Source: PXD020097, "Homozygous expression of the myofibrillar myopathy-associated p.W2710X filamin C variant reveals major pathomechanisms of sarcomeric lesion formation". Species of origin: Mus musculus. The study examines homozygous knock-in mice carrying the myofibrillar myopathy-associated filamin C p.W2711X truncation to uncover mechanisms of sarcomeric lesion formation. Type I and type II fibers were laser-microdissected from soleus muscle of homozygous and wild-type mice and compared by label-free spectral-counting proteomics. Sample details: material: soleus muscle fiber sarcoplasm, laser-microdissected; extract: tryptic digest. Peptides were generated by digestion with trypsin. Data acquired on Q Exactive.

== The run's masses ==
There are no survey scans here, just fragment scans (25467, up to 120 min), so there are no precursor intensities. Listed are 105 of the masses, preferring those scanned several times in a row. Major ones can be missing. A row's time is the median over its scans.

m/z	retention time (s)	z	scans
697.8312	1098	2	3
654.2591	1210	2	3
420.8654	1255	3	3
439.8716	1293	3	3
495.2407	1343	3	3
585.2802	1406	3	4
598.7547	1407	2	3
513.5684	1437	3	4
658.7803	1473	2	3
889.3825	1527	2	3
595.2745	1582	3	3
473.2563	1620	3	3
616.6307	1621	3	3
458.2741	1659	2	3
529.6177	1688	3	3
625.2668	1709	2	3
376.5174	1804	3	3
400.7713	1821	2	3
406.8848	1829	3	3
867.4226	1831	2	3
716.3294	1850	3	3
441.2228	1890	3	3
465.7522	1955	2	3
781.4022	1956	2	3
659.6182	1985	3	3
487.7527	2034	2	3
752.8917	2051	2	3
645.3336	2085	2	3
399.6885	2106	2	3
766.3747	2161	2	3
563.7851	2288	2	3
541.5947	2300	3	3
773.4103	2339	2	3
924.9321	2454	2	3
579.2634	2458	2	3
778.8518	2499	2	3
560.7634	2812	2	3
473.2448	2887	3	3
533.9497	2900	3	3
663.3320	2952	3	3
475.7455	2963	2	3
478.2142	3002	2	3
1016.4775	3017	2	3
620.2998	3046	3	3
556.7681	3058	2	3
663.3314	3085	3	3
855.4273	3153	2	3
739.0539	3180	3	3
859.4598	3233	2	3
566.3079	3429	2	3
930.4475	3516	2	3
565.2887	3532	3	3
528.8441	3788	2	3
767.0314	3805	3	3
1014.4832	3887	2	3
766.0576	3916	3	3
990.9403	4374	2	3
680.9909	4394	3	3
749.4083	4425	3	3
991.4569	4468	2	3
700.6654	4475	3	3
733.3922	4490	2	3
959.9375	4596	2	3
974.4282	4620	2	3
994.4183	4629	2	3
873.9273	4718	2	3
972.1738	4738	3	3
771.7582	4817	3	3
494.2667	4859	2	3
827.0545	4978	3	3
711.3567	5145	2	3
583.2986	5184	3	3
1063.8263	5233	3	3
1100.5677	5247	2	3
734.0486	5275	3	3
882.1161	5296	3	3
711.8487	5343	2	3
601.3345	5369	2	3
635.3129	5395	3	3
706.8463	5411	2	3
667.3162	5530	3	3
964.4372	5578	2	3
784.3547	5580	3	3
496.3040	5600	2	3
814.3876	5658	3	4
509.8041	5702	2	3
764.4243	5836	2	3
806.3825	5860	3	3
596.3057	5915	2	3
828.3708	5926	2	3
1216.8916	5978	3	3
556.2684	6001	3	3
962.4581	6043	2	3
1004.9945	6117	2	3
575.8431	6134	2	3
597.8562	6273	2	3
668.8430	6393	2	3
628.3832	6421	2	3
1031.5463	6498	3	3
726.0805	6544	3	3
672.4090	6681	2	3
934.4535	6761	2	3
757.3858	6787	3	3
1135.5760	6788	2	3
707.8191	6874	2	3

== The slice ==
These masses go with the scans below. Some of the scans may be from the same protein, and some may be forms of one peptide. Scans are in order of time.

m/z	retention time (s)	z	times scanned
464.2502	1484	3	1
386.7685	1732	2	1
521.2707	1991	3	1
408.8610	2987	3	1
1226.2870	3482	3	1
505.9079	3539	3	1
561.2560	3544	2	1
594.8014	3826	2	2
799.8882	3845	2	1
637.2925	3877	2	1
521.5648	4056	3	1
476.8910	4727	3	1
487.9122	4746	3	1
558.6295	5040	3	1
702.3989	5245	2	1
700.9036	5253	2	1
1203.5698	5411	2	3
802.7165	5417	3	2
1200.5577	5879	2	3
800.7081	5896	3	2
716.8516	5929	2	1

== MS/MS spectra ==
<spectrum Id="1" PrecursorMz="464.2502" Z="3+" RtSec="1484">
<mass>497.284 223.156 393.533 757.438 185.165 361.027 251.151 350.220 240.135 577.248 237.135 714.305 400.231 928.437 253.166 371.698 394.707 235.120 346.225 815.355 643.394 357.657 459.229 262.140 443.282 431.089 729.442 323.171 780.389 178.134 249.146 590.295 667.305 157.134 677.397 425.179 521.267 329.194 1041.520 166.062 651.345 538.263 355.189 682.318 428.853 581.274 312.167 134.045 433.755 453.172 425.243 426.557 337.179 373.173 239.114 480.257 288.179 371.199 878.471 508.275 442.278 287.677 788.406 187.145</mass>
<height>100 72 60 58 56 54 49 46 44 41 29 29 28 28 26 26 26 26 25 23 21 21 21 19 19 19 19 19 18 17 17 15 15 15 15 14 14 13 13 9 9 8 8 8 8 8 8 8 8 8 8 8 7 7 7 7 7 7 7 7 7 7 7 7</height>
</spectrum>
Peptide: LVHIITHGEEKD
Match confidence: 98%
Assigned peaks: 134.045 is y1, 262.140 is y2, 577.248 is y5, 714.305 is y6, 357.657 is y6++, 815.355 is y7, 928.437 is y8, 1041.520 is y9, 521.267 is y9++, 393.533 is y10+++, 426.557 is y11+++, 350.220 is b3, 373.173 is y3-H2O, 185.165 is a2, 425.179 is int. THGE, 453.172 is int. HGEE

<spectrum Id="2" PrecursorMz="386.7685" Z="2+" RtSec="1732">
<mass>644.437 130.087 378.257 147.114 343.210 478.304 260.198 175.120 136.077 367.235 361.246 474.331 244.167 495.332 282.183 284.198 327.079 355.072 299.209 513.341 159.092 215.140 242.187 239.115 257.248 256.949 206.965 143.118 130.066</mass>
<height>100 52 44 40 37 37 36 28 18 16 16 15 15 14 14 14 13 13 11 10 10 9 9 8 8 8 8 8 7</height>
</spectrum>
Peptide: GLKTLLK
Match confidence: 50%
Assigned peaks: 147.114 is y1, 260.198 is y2, 474.331 is y4, 299.209 is b3, 513.341 is b5, 130.087 is y1-NH3, 242.187 is y2-H2O, 282.183 is b3-NH3, 495.332 is b5-H2O, 143.118 is a2, 378.257 is parent-NH3++

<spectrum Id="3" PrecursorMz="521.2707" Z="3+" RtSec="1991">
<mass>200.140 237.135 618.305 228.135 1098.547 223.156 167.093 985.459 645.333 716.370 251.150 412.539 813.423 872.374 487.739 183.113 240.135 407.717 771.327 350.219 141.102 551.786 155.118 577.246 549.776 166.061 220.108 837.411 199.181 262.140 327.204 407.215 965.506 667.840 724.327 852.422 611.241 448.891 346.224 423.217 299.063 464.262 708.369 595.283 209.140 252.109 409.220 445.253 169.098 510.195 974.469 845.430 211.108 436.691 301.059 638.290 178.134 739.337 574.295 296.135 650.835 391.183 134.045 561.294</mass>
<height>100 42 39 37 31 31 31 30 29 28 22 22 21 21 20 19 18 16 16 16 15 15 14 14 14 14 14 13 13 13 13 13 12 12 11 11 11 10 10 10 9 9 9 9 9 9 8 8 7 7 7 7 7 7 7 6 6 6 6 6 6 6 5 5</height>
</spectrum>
Relative to scan 1, the neutral mass is about 171.06 Da heavier. Shared peaks include that scan's y1, y2 and y5.
Peptide: NLVHIITH[+57.0215]GEEKD
Match confidence: 75%
Assigned peaks: 134.045 is y1, 262.140 is y2, 391.183 is y3, 577.246 is y5, 771.327 is y6, 872.374 is y7, 436.691 is y7++, 985.459 is y8, 1098.547 is y9, 549.776 is y9++, 618.305 is y10++, 412.539 is y10+++, 667.840 is y11++, 228.135 is b2, 327.204 is b3, 464.262 is b4, 650.835 is b11++, 211.108 is b2-NH3, 200.140 is a2, 350.219 is int. LVH, 409.220 is int. ITH[+57.0215], 510.195 is int. H[+57.0215]GEE

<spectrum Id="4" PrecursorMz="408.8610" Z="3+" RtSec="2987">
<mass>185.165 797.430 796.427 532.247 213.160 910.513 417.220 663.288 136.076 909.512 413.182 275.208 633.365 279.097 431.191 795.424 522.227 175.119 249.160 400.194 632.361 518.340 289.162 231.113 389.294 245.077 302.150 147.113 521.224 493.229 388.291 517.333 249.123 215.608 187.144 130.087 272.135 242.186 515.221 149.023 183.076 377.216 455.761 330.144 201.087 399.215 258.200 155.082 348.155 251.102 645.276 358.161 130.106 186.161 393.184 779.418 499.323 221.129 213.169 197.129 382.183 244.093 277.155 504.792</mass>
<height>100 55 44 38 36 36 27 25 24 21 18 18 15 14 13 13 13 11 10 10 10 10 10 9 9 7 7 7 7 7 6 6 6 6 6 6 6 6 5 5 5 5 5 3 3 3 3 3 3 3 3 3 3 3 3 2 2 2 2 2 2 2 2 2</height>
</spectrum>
Peptide: EAFTIMDQNR
Match confidence: 99%
Assigned peaks: 175.119 is y1, 289.162 is y2, 417.220 is y3, 532.247 is y4, 663.288 is y5, 201.087 is b2, 348.155 is b3, 272.135 is y2-NH3, 400.194 is y3-NH3, 515.221 is y4-NH3, 645.276 is y5-H2O, 183.076 is b2-H2O, 330.144 is b3-H2O, 431.191 is b4-H2O

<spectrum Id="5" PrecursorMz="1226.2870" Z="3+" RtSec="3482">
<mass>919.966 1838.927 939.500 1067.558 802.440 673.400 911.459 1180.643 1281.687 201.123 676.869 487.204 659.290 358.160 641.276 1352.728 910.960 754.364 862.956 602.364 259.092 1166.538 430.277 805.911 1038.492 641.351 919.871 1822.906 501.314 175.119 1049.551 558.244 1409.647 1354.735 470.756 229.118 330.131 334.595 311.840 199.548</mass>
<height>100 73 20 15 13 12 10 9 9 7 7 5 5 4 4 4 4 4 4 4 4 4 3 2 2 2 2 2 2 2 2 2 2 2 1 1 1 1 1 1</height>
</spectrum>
Peptide: GFPGPEGPPGSPGLPGVPGSPGIKGSTGRPGPRGEQGER
Match confidence: 60%
Assigned peaks: 175.119 is y1, 919.966 is y18++, 1838.927 is b21, 910.960 is y18-H2O++, 911.459 is y18-NH3++

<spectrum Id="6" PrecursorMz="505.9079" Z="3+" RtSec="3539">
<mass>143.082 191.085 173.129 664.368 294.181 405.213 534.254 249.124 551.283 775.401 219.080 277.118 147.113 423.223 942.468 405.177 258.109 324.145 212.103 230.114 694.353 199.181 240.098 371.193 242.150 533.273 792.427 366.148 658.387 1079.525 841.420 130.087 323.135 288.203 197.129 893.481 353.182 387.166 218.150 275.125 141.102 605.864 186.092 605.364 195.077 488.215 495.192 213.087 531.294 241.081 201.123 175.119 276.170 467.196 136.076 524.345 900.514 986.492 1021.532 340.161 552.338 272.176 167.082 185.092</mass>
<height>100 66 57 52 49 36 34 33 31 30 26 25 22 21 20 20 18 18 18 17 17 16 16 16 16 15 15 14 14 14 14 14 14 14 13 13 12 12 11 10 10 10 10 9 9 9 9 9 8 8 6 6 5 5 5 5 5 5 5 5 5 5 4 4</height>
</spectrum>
Peptide: SMFEQTQIQEFK
Match confidence: 99%
Assigned peaks: 147.113 is y1, 294.181 is y2, 423.223 is y3, 551.283 is y4, 664.368 is y5, 792.427 is y6, 893.481 is y7, 1021.532 is y8, 219.080 is b2, 366.148 is b3, 495.192 is b4, 130.087 is y1-NH3, 276.170 is y2-H2O, 405.213 is y3-H2O, 533.273 is y4-H2O, 534.254 is y4-NH3, 775.401 is y6-NH3, 191.085 is a2, 467.196 is a4, 353.182 is int. IQE-H2O, 371.193 is int. IQE, 387.166 is int. FEQ-H2O, 405.177 is int. FEQ

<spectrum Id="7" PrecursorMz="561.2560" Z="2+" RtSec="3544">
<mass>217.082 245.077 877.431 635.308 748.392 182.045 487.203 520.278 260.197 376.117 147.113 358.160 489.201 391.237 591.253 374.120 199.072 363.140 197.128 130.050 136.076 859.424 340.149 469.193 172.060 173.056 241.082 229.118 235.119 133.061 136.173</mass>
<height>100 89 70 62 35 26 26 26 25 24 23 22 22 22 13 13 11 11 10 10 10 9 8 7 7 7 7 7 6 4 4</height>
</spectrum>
Peptide: N[+0.9840]EEIDEMIK
Match confidence: 98%
Assigned peaks: 147.113 is y1, 260.197 is y2, 391.237 is y3, 520.278 is y4, 635.308 is y5, 748.392 is y6, 877.431 is y7, 245.077 is b2, 374.120 is b3, 487.203 is b4, 859.424 is y7-H2O, 469.193 is b4-H2O, 217.082 is a2, 229.118 is int. ID, 340.149 is int. EID-H2O, 358.160 is int. EID, 376.117 is int. DEM, 489.201 is int. IDEM

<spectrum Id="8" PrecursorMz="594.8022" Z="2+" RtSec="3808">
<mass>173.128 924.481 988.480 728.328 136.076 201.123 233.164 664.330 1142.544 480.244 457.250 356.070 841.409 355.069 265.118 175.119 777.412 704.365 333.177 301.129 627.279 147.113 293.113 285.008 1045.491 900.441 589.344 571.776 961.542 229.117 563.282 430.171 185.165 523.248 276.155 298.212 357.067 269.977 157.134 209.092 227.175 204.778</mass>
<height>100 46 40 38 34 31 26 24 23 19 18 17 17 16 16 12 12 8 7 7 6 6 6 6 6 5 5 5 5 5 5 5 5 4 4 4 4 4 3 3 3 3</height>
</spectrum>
Peptide: TVFLTM[+15.9949]FGEK
Match confidence: 99%
Assigned peaks: 147.113 is y1, 276.155 is y2, 333.177 is y3, 480.244 is y4, 627.279 is y5, 728.328 is y6, 841.409 is y7, 988.480 is y8, 201.123 is b2, 563.282 is y5-CH4SO, 664.330 is y6-CH4SO, 777.412 is y7-CH4SO, 924.481 is y8-CH4SO, 173.128 is a2

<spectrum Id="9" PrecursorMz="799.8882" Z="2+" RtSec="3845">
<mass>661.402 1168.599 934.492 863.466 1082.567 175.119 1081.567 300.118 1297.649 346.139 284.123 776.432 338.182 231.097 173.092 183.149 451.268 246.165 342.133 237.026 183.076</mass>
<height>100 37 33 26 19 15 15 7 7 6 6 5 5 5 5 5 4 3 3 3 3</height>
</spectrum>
Peptide: EATESFASDPILYR
Match confidence: 99%
Assigned peaks: 175.119 is y1, 338.182 is y2, 451.268 is y3, 661.402 is y5, 776.432 is y6, 863.466 is y7, 934.492 is y8, 1081.567 is y9, 1168.599 is y10, 1297.649 is y11, 183.076 is b2-H2O, 284.123 is b3-H2O, 173.092 is a2, 231.097 is int. TE, 300.118 is int. SDP, 1082.567 is y9 13C

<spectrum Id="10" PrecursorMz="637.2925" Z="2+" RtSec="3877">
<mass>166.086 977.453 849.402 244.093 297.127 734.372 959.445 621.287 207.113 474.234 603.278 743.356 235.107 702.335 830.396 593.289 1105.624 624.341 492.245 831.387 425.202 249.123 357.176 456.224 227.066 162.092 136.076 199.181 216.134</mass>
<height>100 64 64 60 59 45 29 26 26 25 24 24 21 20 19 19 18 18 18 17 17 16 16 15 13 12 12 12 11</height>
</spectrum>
Peptide: FSKEEIDQMF
Match confidence: 99%
Assigned peaks: 166.086 is y1, 297.127 is y2, 235.107 is b2, 492.245 is b4, 621.287 is b5, 734.372 is b6, 849.402 is b7, 425.202 is b7++, 977.453 is b8, 474.234 is b4-H2O, 603.278 is b5-H2O, 831.387 is b7-H2O, 959.445 is b8-H2O, 207.113 is a2, 593.289 is a5, 216.134 is int. SK, 244.093 is int. DQ, 357.176 is int. IDQ

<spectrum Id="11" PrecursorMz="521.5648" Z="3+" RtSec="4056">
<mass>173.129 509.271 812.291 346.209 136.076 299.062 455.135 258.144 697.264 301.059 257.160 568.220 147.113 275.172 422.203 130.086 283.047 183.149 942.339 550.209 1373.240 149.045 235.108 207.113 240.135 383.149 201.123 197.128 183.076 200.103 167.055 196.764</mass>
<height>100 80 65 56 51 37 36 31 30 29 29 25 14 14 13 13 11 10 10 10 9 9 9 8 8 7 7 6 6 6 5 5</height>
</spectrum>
Peptide: SIDDLEDELYAQK + an aluminium ion in place of three protons (+23.958 Da) (site open)
Match confidence: 90%
Assigned peaks: 147.113 is y1, 275.172 is y2, 346.209 is y3, 509.271 is y4, 201.123 is b2, 455.135 is b4, 568.220 is b5, 697.264 is b6, 812.291 is b7, 130.086 is y1-NH3, 257.160 is y2-H2O, 258.144 is y2-NH3, 550.209 is b5-H2O, 173.129 is a2, 200.103 is int. AQ, 207.113 is int. YA-CO, 235.108 is int. YA, 136.076 is immonium Y

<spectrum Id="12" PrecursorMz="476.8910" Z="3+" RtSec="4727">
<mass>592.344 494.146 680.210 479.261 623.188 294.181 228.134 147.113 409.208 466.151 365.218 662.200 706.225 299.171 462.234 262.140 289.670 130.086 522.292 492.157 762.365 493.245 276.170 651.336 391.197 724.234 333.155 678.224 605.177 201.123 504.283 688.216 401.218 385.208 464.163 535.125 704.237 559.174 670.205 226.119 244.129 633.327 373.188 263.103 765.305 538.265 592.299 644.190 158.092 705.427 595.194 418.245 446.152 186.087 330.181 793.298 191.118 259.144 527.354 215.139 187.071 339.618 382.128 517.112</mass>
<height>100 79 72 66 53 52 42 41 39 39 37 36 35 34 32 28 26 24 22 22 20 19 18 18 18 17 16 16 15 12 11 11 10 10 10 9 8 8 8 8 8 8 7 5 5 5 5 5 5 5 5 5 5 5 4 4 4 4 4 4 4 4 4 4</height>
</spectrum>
Peptide: GADPEETILNAFK plus an aluminium ion in place of three protons (+23.958 Da), site not determined
Match confidence: 90%
Assigned peaks: 147.113 is y1, 294.181 is y2, 365.218 is y3, 479.261 is y4, 592.344 is y5, 705.427 is y6, 494.146 is b5, 623.188 is b6, 724.234 is b7, 130.086 is y1-NH3, 276.170 is y2-H2O, 462.234 is y4-NH3, 605.177 is b6-H2O, 706.225 is b7-H2O, 466.151 is a5, 595.194 is a6, 158.092 is int. NA-CO, 186.087 is int. NA, 215.139 is int. TI, 228.134 is int. LN, 299.171 is int. LNA, 333.155 is int. NAF

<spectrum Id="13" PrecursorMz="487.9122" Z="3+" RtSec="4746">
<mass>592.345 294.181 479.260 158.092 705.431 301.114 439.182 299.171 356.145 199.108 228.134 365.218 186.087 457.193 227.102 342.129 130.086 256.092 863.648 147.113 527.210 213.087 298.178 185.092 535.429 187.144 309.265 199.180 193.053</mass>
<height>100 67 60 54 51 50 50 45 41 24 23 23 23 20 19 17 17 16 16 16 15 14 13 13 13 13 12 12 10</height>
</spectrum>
Against scan 12, this peptide measures about 33.06 Da heavier. Shared peaks include that scan's y1, y2, y3, y4, y5 and y6. Moved by the same mass: that scan's b5 to 527.210.
Peptide: [+57.0215]-GADPEETILNAFK
Match confidence: 75%
Assigned peaks: 147.113 is y1, 294.181 is y2, 365.218 is y3, 479.260 is y4, 592.345 is y5, 705.431 is y6, 186.087 is b2, 301.114 is b3, 527.210 is b5, 130.086 is y1-NH3, 158.092 is a2, 185.092 is int. DP-CO, 199.108 is int. PE-CO, 213.087 is int. DP, 227.102 is int. PE, 228.134 is int. LN, 299.171 is int. LNA, 342.129 is int. DPE, 356.145 is int. PEE, 457.193 is int. PEET

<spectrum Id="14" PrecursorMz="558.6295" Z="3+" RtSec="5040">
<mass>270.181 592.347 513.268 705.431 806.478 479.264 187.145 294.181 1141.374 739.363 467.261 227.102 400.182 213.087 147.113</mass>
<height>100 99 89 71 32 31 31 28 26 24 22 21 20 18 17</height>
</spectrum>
Compared with scan 12, this peptide measures about 245.22 Da heavier. Recurring here: that scan's y1, y2, y4, y5 and y6. Moved by the same mass: scan 12's b5 to 739.363 (b7 here).
Peptide: [+27.9949]-LKGADPEETILNAFK
Match confidence: 55%
Alternative assignments: LK[+27.9949]GADPEETILNAFK, 30%
Assigned peaks for the first candidate: 147.113 is y1, 294.181 is y2, 479.264 is y4, 592.347 is y5, 705.431 is y6, 806.478 is y7, 270.181 is b2, 513.268 is b5, 739.363 is b7, 213.087 is int. DP, 227.102 is int. PE

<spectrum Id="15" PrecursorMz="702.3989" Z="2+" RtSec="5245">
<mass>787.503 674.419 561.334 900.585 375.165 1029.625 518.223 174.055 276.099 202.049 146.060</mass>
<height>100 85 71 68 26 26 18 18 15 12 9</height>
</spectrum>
Peptide: KMDELLKAASLGK
Match confidence: 90%
Assigned peaks: 674.419 is y7, 787.503 is y8, 900.585 is y9, 1029.625 is y10, 375.165 is b3

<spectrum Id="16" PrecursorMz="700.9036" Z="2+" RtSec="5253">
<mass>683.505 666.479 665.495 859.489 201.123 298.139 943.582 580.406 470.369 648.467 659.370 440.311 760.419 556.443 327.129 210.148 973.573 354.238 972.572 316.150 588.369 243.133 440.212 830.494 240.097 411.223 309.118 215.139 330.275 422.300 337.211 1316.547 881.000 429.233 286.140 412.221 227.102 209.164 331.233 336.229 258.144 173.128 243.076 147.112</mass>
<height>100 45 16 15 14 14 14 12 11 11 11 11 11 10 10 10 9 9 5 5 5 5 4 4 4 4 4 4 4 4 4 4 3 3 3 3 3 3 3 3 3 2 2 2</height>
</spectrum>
Peptide: no reliable match

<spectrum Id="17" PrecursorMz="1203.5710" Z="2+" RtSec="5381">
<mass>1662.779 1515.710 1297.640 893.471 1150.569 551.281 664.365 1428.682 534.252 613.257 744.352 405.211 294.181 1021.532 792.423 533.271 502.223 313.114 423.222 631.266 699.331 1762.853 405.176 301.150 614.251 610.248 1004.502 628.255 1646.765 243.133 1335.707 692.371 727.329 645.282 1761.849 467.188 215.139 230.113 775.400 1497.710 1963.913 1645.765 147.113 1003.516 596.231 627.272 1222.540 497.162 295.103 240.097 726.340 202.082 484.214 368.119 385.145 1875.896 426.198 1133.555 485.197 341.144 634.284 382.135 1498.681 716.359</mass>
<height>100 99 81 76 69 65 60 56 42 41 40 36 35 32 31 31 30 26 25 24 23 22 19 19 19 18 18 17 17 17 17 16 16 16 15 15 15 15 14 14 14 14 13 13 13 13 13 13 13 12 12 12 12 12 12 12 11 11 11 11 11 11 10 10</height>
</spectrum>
Relative to scan 6, this peptide measures about 890.43 Da heavier. The peaks in common include that scan's y1, y2, y3, y4, y5, y6, y7 and y8.
Peptide: IEGGSSNVFSMFEQTQIQEFK
Match confidence: 99%
Assigned peaks: 147.113 is y1, 294.181 is y2, 423.222 is y3, 551.281 is y4, 664.365 is y5, 792.423 is y6, 893.471 is y7, 1021.532 is y8, 1150.569 is y9, 1297.640 is y10, 1428.682 is y11, 1515.710 is y12, 1662.779 is y13, 1761.849 is y14, 1875.896 is y15, 243.133 is b2, 645.282 is b7, 744.352 is b8, 405.211 is y3-H2O, 533.271 is y4-H2O, 534.252 is y4-NH3, 775.400 is y6-NH3, 1003.516 is y8-H2O, 1004.502 is y8-NH3, 1133.555 is y9-NH3, 1497.710 is y12-H2O, 1498.681 is y12-NH3, 1645.765 is y13-NH3, 426.198 is b5-H2O, 627.272 is b7-H2O, 628.255 is b7-NH3, 726.340 is b8-H2O, 727.329 is b8-NH3, 215.139 is a2, 716.359 is a8, 202.082 is int. SN, 230.113 is int. QT, 301.150 is int. SNV, 405.176 is int. FEQ, 1646.765 is y13-NH3 13C, 1762.853 is y14 13C

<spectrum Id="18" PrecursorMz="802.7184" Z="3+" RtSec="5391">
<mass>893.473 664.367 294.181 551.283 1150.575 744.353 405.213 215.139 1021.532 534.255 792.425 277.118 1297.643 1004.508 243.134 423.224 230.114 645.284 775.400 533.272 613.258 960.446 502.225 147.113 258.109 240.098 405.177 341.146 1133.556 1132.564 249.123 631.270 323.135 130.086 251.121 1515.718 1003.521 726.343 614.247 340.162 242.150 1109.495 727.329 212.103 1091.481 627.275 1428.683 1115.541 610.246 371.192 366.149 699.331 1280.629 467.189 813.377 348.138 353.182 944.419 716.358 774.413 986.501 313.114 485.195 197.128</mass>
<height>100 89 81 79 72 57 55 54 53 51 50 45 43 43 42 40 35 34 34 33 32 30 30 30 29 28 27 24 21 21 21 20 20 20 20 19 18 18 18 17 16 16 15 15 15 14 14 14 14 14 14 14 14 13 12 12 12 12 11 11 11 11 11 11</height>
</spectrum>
Same neutral mass as scan 17, in a different charge state and at about the same time. Shared peaks include that scan's y5, y6, y7, y8, y9, y10, y11 and y12.
Peptide: IEGGSSNVFSMFEQTQIQEFK
Match confidence: 90%
Assigned peaks: 147.113 is y1, 294.181 is y2, 423.224 is y3, 551.283 is y4, 664.367 is y5, 792.425 is y6, 893.473 is y7, 1021.532 is y8, 1150.575 is y9, 1297.643 is y10, 1428.683 is y11, 1515.718 is y12, 243.134 is b2, 645.284 is b7, 744.353 is b8, 1109.495 is b11, 130.086 is y1-NH3, 405.213 is y3-H2O, 533.272 is y4-H2O, 534.255 is y4-NH3, 774.413 is y6-H2O, 775.400 is y6-NH3, 1003.521 is y8-H2O, 1004.508 is y8-NH3, 1132.564 is y9-H2O, 1133.556 is y9-NH3, 627.275 is b7-H2O, 726.343 is b8-H2O, 727.329 is b8-NH3, 960.446 is b10-H2O, 1091.481 is b11-H2O, 215.139 is a2, 716.358 is a8, 212.103 is int. QT-H2O, 230.114 is int. QT, 240.098 is int. EQ-H2O, 242.150 is int. QI, 249.123 is int. FE-CO, 258.109 is int. EQ, 277.118 is int. FE, 348.138 is int. FSM-H2O, 353.182 is int. IQE-H2O, 366.149 is int. FSM, 371.192 is int. IQE, 405.177 is int. FEQ

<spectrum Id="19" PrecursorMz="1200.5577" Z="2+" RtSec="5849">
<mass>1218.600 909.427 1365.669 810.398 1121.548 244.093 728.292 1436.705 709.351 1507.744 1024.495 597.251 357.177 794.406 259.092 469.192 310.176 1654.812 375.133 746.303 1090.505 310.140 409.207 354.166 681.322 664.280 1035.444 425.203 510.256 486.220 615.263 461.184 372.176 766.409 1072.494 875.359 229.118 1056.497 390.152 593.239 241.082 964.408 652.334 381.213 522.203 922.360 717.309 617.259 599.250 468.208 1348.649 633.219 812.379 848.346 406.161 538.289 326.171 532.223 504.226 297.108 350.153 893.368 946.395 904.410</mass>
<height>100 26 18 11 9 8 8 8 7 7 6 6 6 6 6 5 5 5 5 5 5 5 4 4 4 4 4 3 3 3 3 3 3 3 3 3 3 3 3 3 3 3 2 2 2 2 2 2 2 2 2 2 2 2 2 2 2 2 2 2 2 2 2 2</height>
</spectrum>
Peptide: EEIDQMFAAFPPDVTGNLDYK
Match confidence: 99%
Assigned peaks: 310.176 is y2, 425.203 is y3, 538.289 is y4, 652.334 is y5, 709.351 is y6, 810.398 is y7, 1024.495 is y9, 1121.548 is y10, 1218.600 is y11, 1365.669 is y12, 1436.705 is y13, 1507.744 is y14, 1654.812 is y15, 259.092 is b2, 372.176 is b3, 615.263 is b5, 746.303 is b6, 893.368 is b7, 964.408 is b8, 1035.444 is b9, 1348.649 is y12-NH3, 241.082 is b2-H2O, 354.166 is b3-H2O, 469.192 is b4-H2O, 597.251 is b5-H2O, 728.292 is b6-H2O, 875.359 is b7-H2O, 946.395 is b8-H2O, 229.118 is int. ID, 244.093 is int. DQ, 310.140 is int. PPD, 350.153 is int. MFA, 357.177 is int. IDQ, 375.133 is int. DQM, 409.207 is int. PPDV, 486.220 is int. EIDQ, 510.256 is int. PPDVT, 522.203 is int. DQMF

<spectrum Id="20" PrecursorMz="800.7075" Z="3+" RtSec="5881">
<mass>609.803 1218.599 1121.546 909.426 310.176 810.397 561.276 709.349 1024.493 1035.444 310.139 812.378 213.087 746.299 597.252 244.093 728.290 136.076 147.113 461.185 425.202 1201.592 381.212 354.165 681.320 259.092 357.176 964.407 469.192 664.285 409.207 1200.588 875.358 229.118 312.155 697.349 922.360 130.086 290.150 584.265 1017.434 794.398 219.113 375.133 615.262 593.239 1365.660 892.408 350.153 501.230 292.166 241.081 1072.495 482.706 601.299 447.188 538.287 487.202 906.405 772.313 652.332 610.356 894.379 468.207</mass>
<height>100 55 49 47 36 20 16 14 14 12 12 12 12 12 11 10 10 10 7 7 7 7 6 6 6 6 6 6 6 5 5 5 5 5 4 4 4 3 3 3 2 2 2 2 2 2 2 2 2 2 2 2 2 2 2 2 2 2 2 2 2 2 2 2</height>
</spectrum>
Same neutral mass as scan 19, in a different charge state. The peaks in common include that scan's y4, y5, y6, y7, y9, y10, y11 and y12.
Peptide: EEIDQMFAAFPPDVTGNLDYK
Match confidence: 99%
Assigned peaks: 147.113 is y1, 310.176 is y2, 425.202 is y3, 538.287 is y4, 652.332 is y5, 709.349 is y6, 810.397 is y7, 1024.493 is y9, 1121.546 is y10, 561.276 is y10++, 1218.599 is y11, 609.803 is y11++, 1365.660 is y12, 259.092 is b2, 487.202 is b4, 615.262 is b5, 746.299 is b6, 964.407 is b8, 1035.444 is b9, 130.086 is y1-NH3, 292.166 is y2-H2O, 1200.588 is y11-H2O, 241.081 is b2-H2O, 354.165 is b3-H2O, 469.192 is b4-H2O, 597.252 is b5-H2O, 728.290 is b6-H2O, 875.358 is b7-H2O, 1017.434 is b9-H2O, 213.087 is int. PD, 219.113 is int. FA, 229.118 is int. ID, 244.093 is int. DQ, 290.150 is int. FAA, 310.139 is int. PPD, 312.155 is int. PDV, 350.153 is int. MFA, 357.176 is int. IDQ, 375.133 is int. DQM, 409.207 is int. PPDV, 584.265 is int. PDVTGN, 136.076 is immonium Y, 1201.592 is y11-H2O 13C

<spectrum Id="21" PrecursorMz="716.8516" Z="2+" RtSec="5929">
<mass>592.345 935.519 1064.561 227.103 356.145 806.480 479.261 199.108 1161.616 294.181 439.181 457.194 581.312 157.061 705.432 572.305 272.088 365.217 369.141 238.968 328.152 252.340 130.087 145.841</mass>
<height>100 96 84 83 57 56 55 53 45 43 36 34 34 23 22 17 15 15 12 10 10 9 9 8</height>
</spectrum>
Relative to scan 12, the neutral mass is about 4.04 Da heavier. Recurring here: scan 12's y2, y3, y4, y5 and y6.
Peptide: [+27.9949]-GADPEETILNAFK
Match confidence: 85%
Assigned peaks: 294.181 is y2, 365.217 is y3, 479.261 is y4, 592.345 is y5, 705.432 is y6, 806.480 is y7, 935.519 is y8, 1064.561 is y9, 1161.616 is y10, 581.312 is y10++, 157.061 is b2, 272.088 is b3, 369.141 is b4, 130.087 is y1-NH3, 572.305 is y10-H2O++, 199.108 is int. PE-CO, 227.103 is int. PE, 356.145 is int. PEE, 457.194 is int. PEET

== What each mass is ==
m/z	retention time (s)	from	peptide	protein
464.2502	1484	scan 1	LVHIITHGEEKD	Myl2
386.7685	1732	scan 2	GLKTLLK (uncertain)	-
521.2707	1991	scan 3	NLVHIITH[+57.0215]GEEKD (uncertain)	Myl2, if the peptide is right
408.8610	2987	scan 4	EAFTIMDQNR	Myl2 (or a close relative)
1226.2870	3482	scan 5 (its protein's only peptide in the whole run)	GFPGPEGPPGSPGLPGVPGSPGIKGSTGRPGPRGEQGER (uncertain)	Col7a1, if the peptide is right (rests on one peptide)
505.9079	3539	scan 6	SMFEQTQIQEFK	Myl2
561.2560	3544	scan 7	N[+0.9840]EEIDEMIK	Myl2
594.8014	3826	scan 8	TVFLTM[+15.9949]FGEK	Myl2 (or a close relative)
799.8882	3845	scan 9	EATESFASDPILYR	Pkm
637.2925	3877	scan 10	FSKEEIDQMF	Myl2
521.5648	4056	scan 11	SIDDLEDELYAQK with an aluminium ion in place of three protons (+23.958 Da) (unlocalised)	Tpm1
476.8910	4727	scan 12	GADPEETILNAFK + an aluminium ion in place of three protons (+23.958 Da) (site open)	Myl2
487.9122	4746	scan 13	[+57.0215]-GADPEETILNAFK (uncertain)	Myl2, if the peptide is right
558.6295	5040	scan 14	[+27.9949]-LKGADPEETILNAFK (site uncertain)	Myl2
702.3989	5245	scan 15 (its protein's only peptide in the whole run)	KMDELLKAASLGK	Ccdc191 (rests on one peptide)
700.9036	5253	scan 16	not assigned	-
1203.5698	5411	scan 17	IEGGSSNVFSMFEQTQIQEFK	Myl2
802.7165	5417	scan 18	IEGGSSNVFSMFEQTQIQEFK	Myl2
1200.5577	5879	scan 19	EEIDQMFAAFPPDVTGNLDYK	Myl2
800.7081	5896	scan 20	EEIDQMFAAFPPDVTGNLDYK	Myl2
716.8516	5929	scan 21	[+27.9949]-GADPEETILNAFK	Myl2

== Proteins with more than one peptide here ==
- Scans 1, 4, 6, 7, 8, 10, 12, 14, 17, 18, 19, 20 and 21: 10 peptides of Myosin regulatory light chain 2, ventricular/cardiac muscle isoform (Myl2, P51667). These scans cover residues 10-40, 63-71, 80-104, 130-153 and 155-166 of its 166 residues. 2 of the peptides could also come from a close relative. Scans 3 and 13 may belong here too.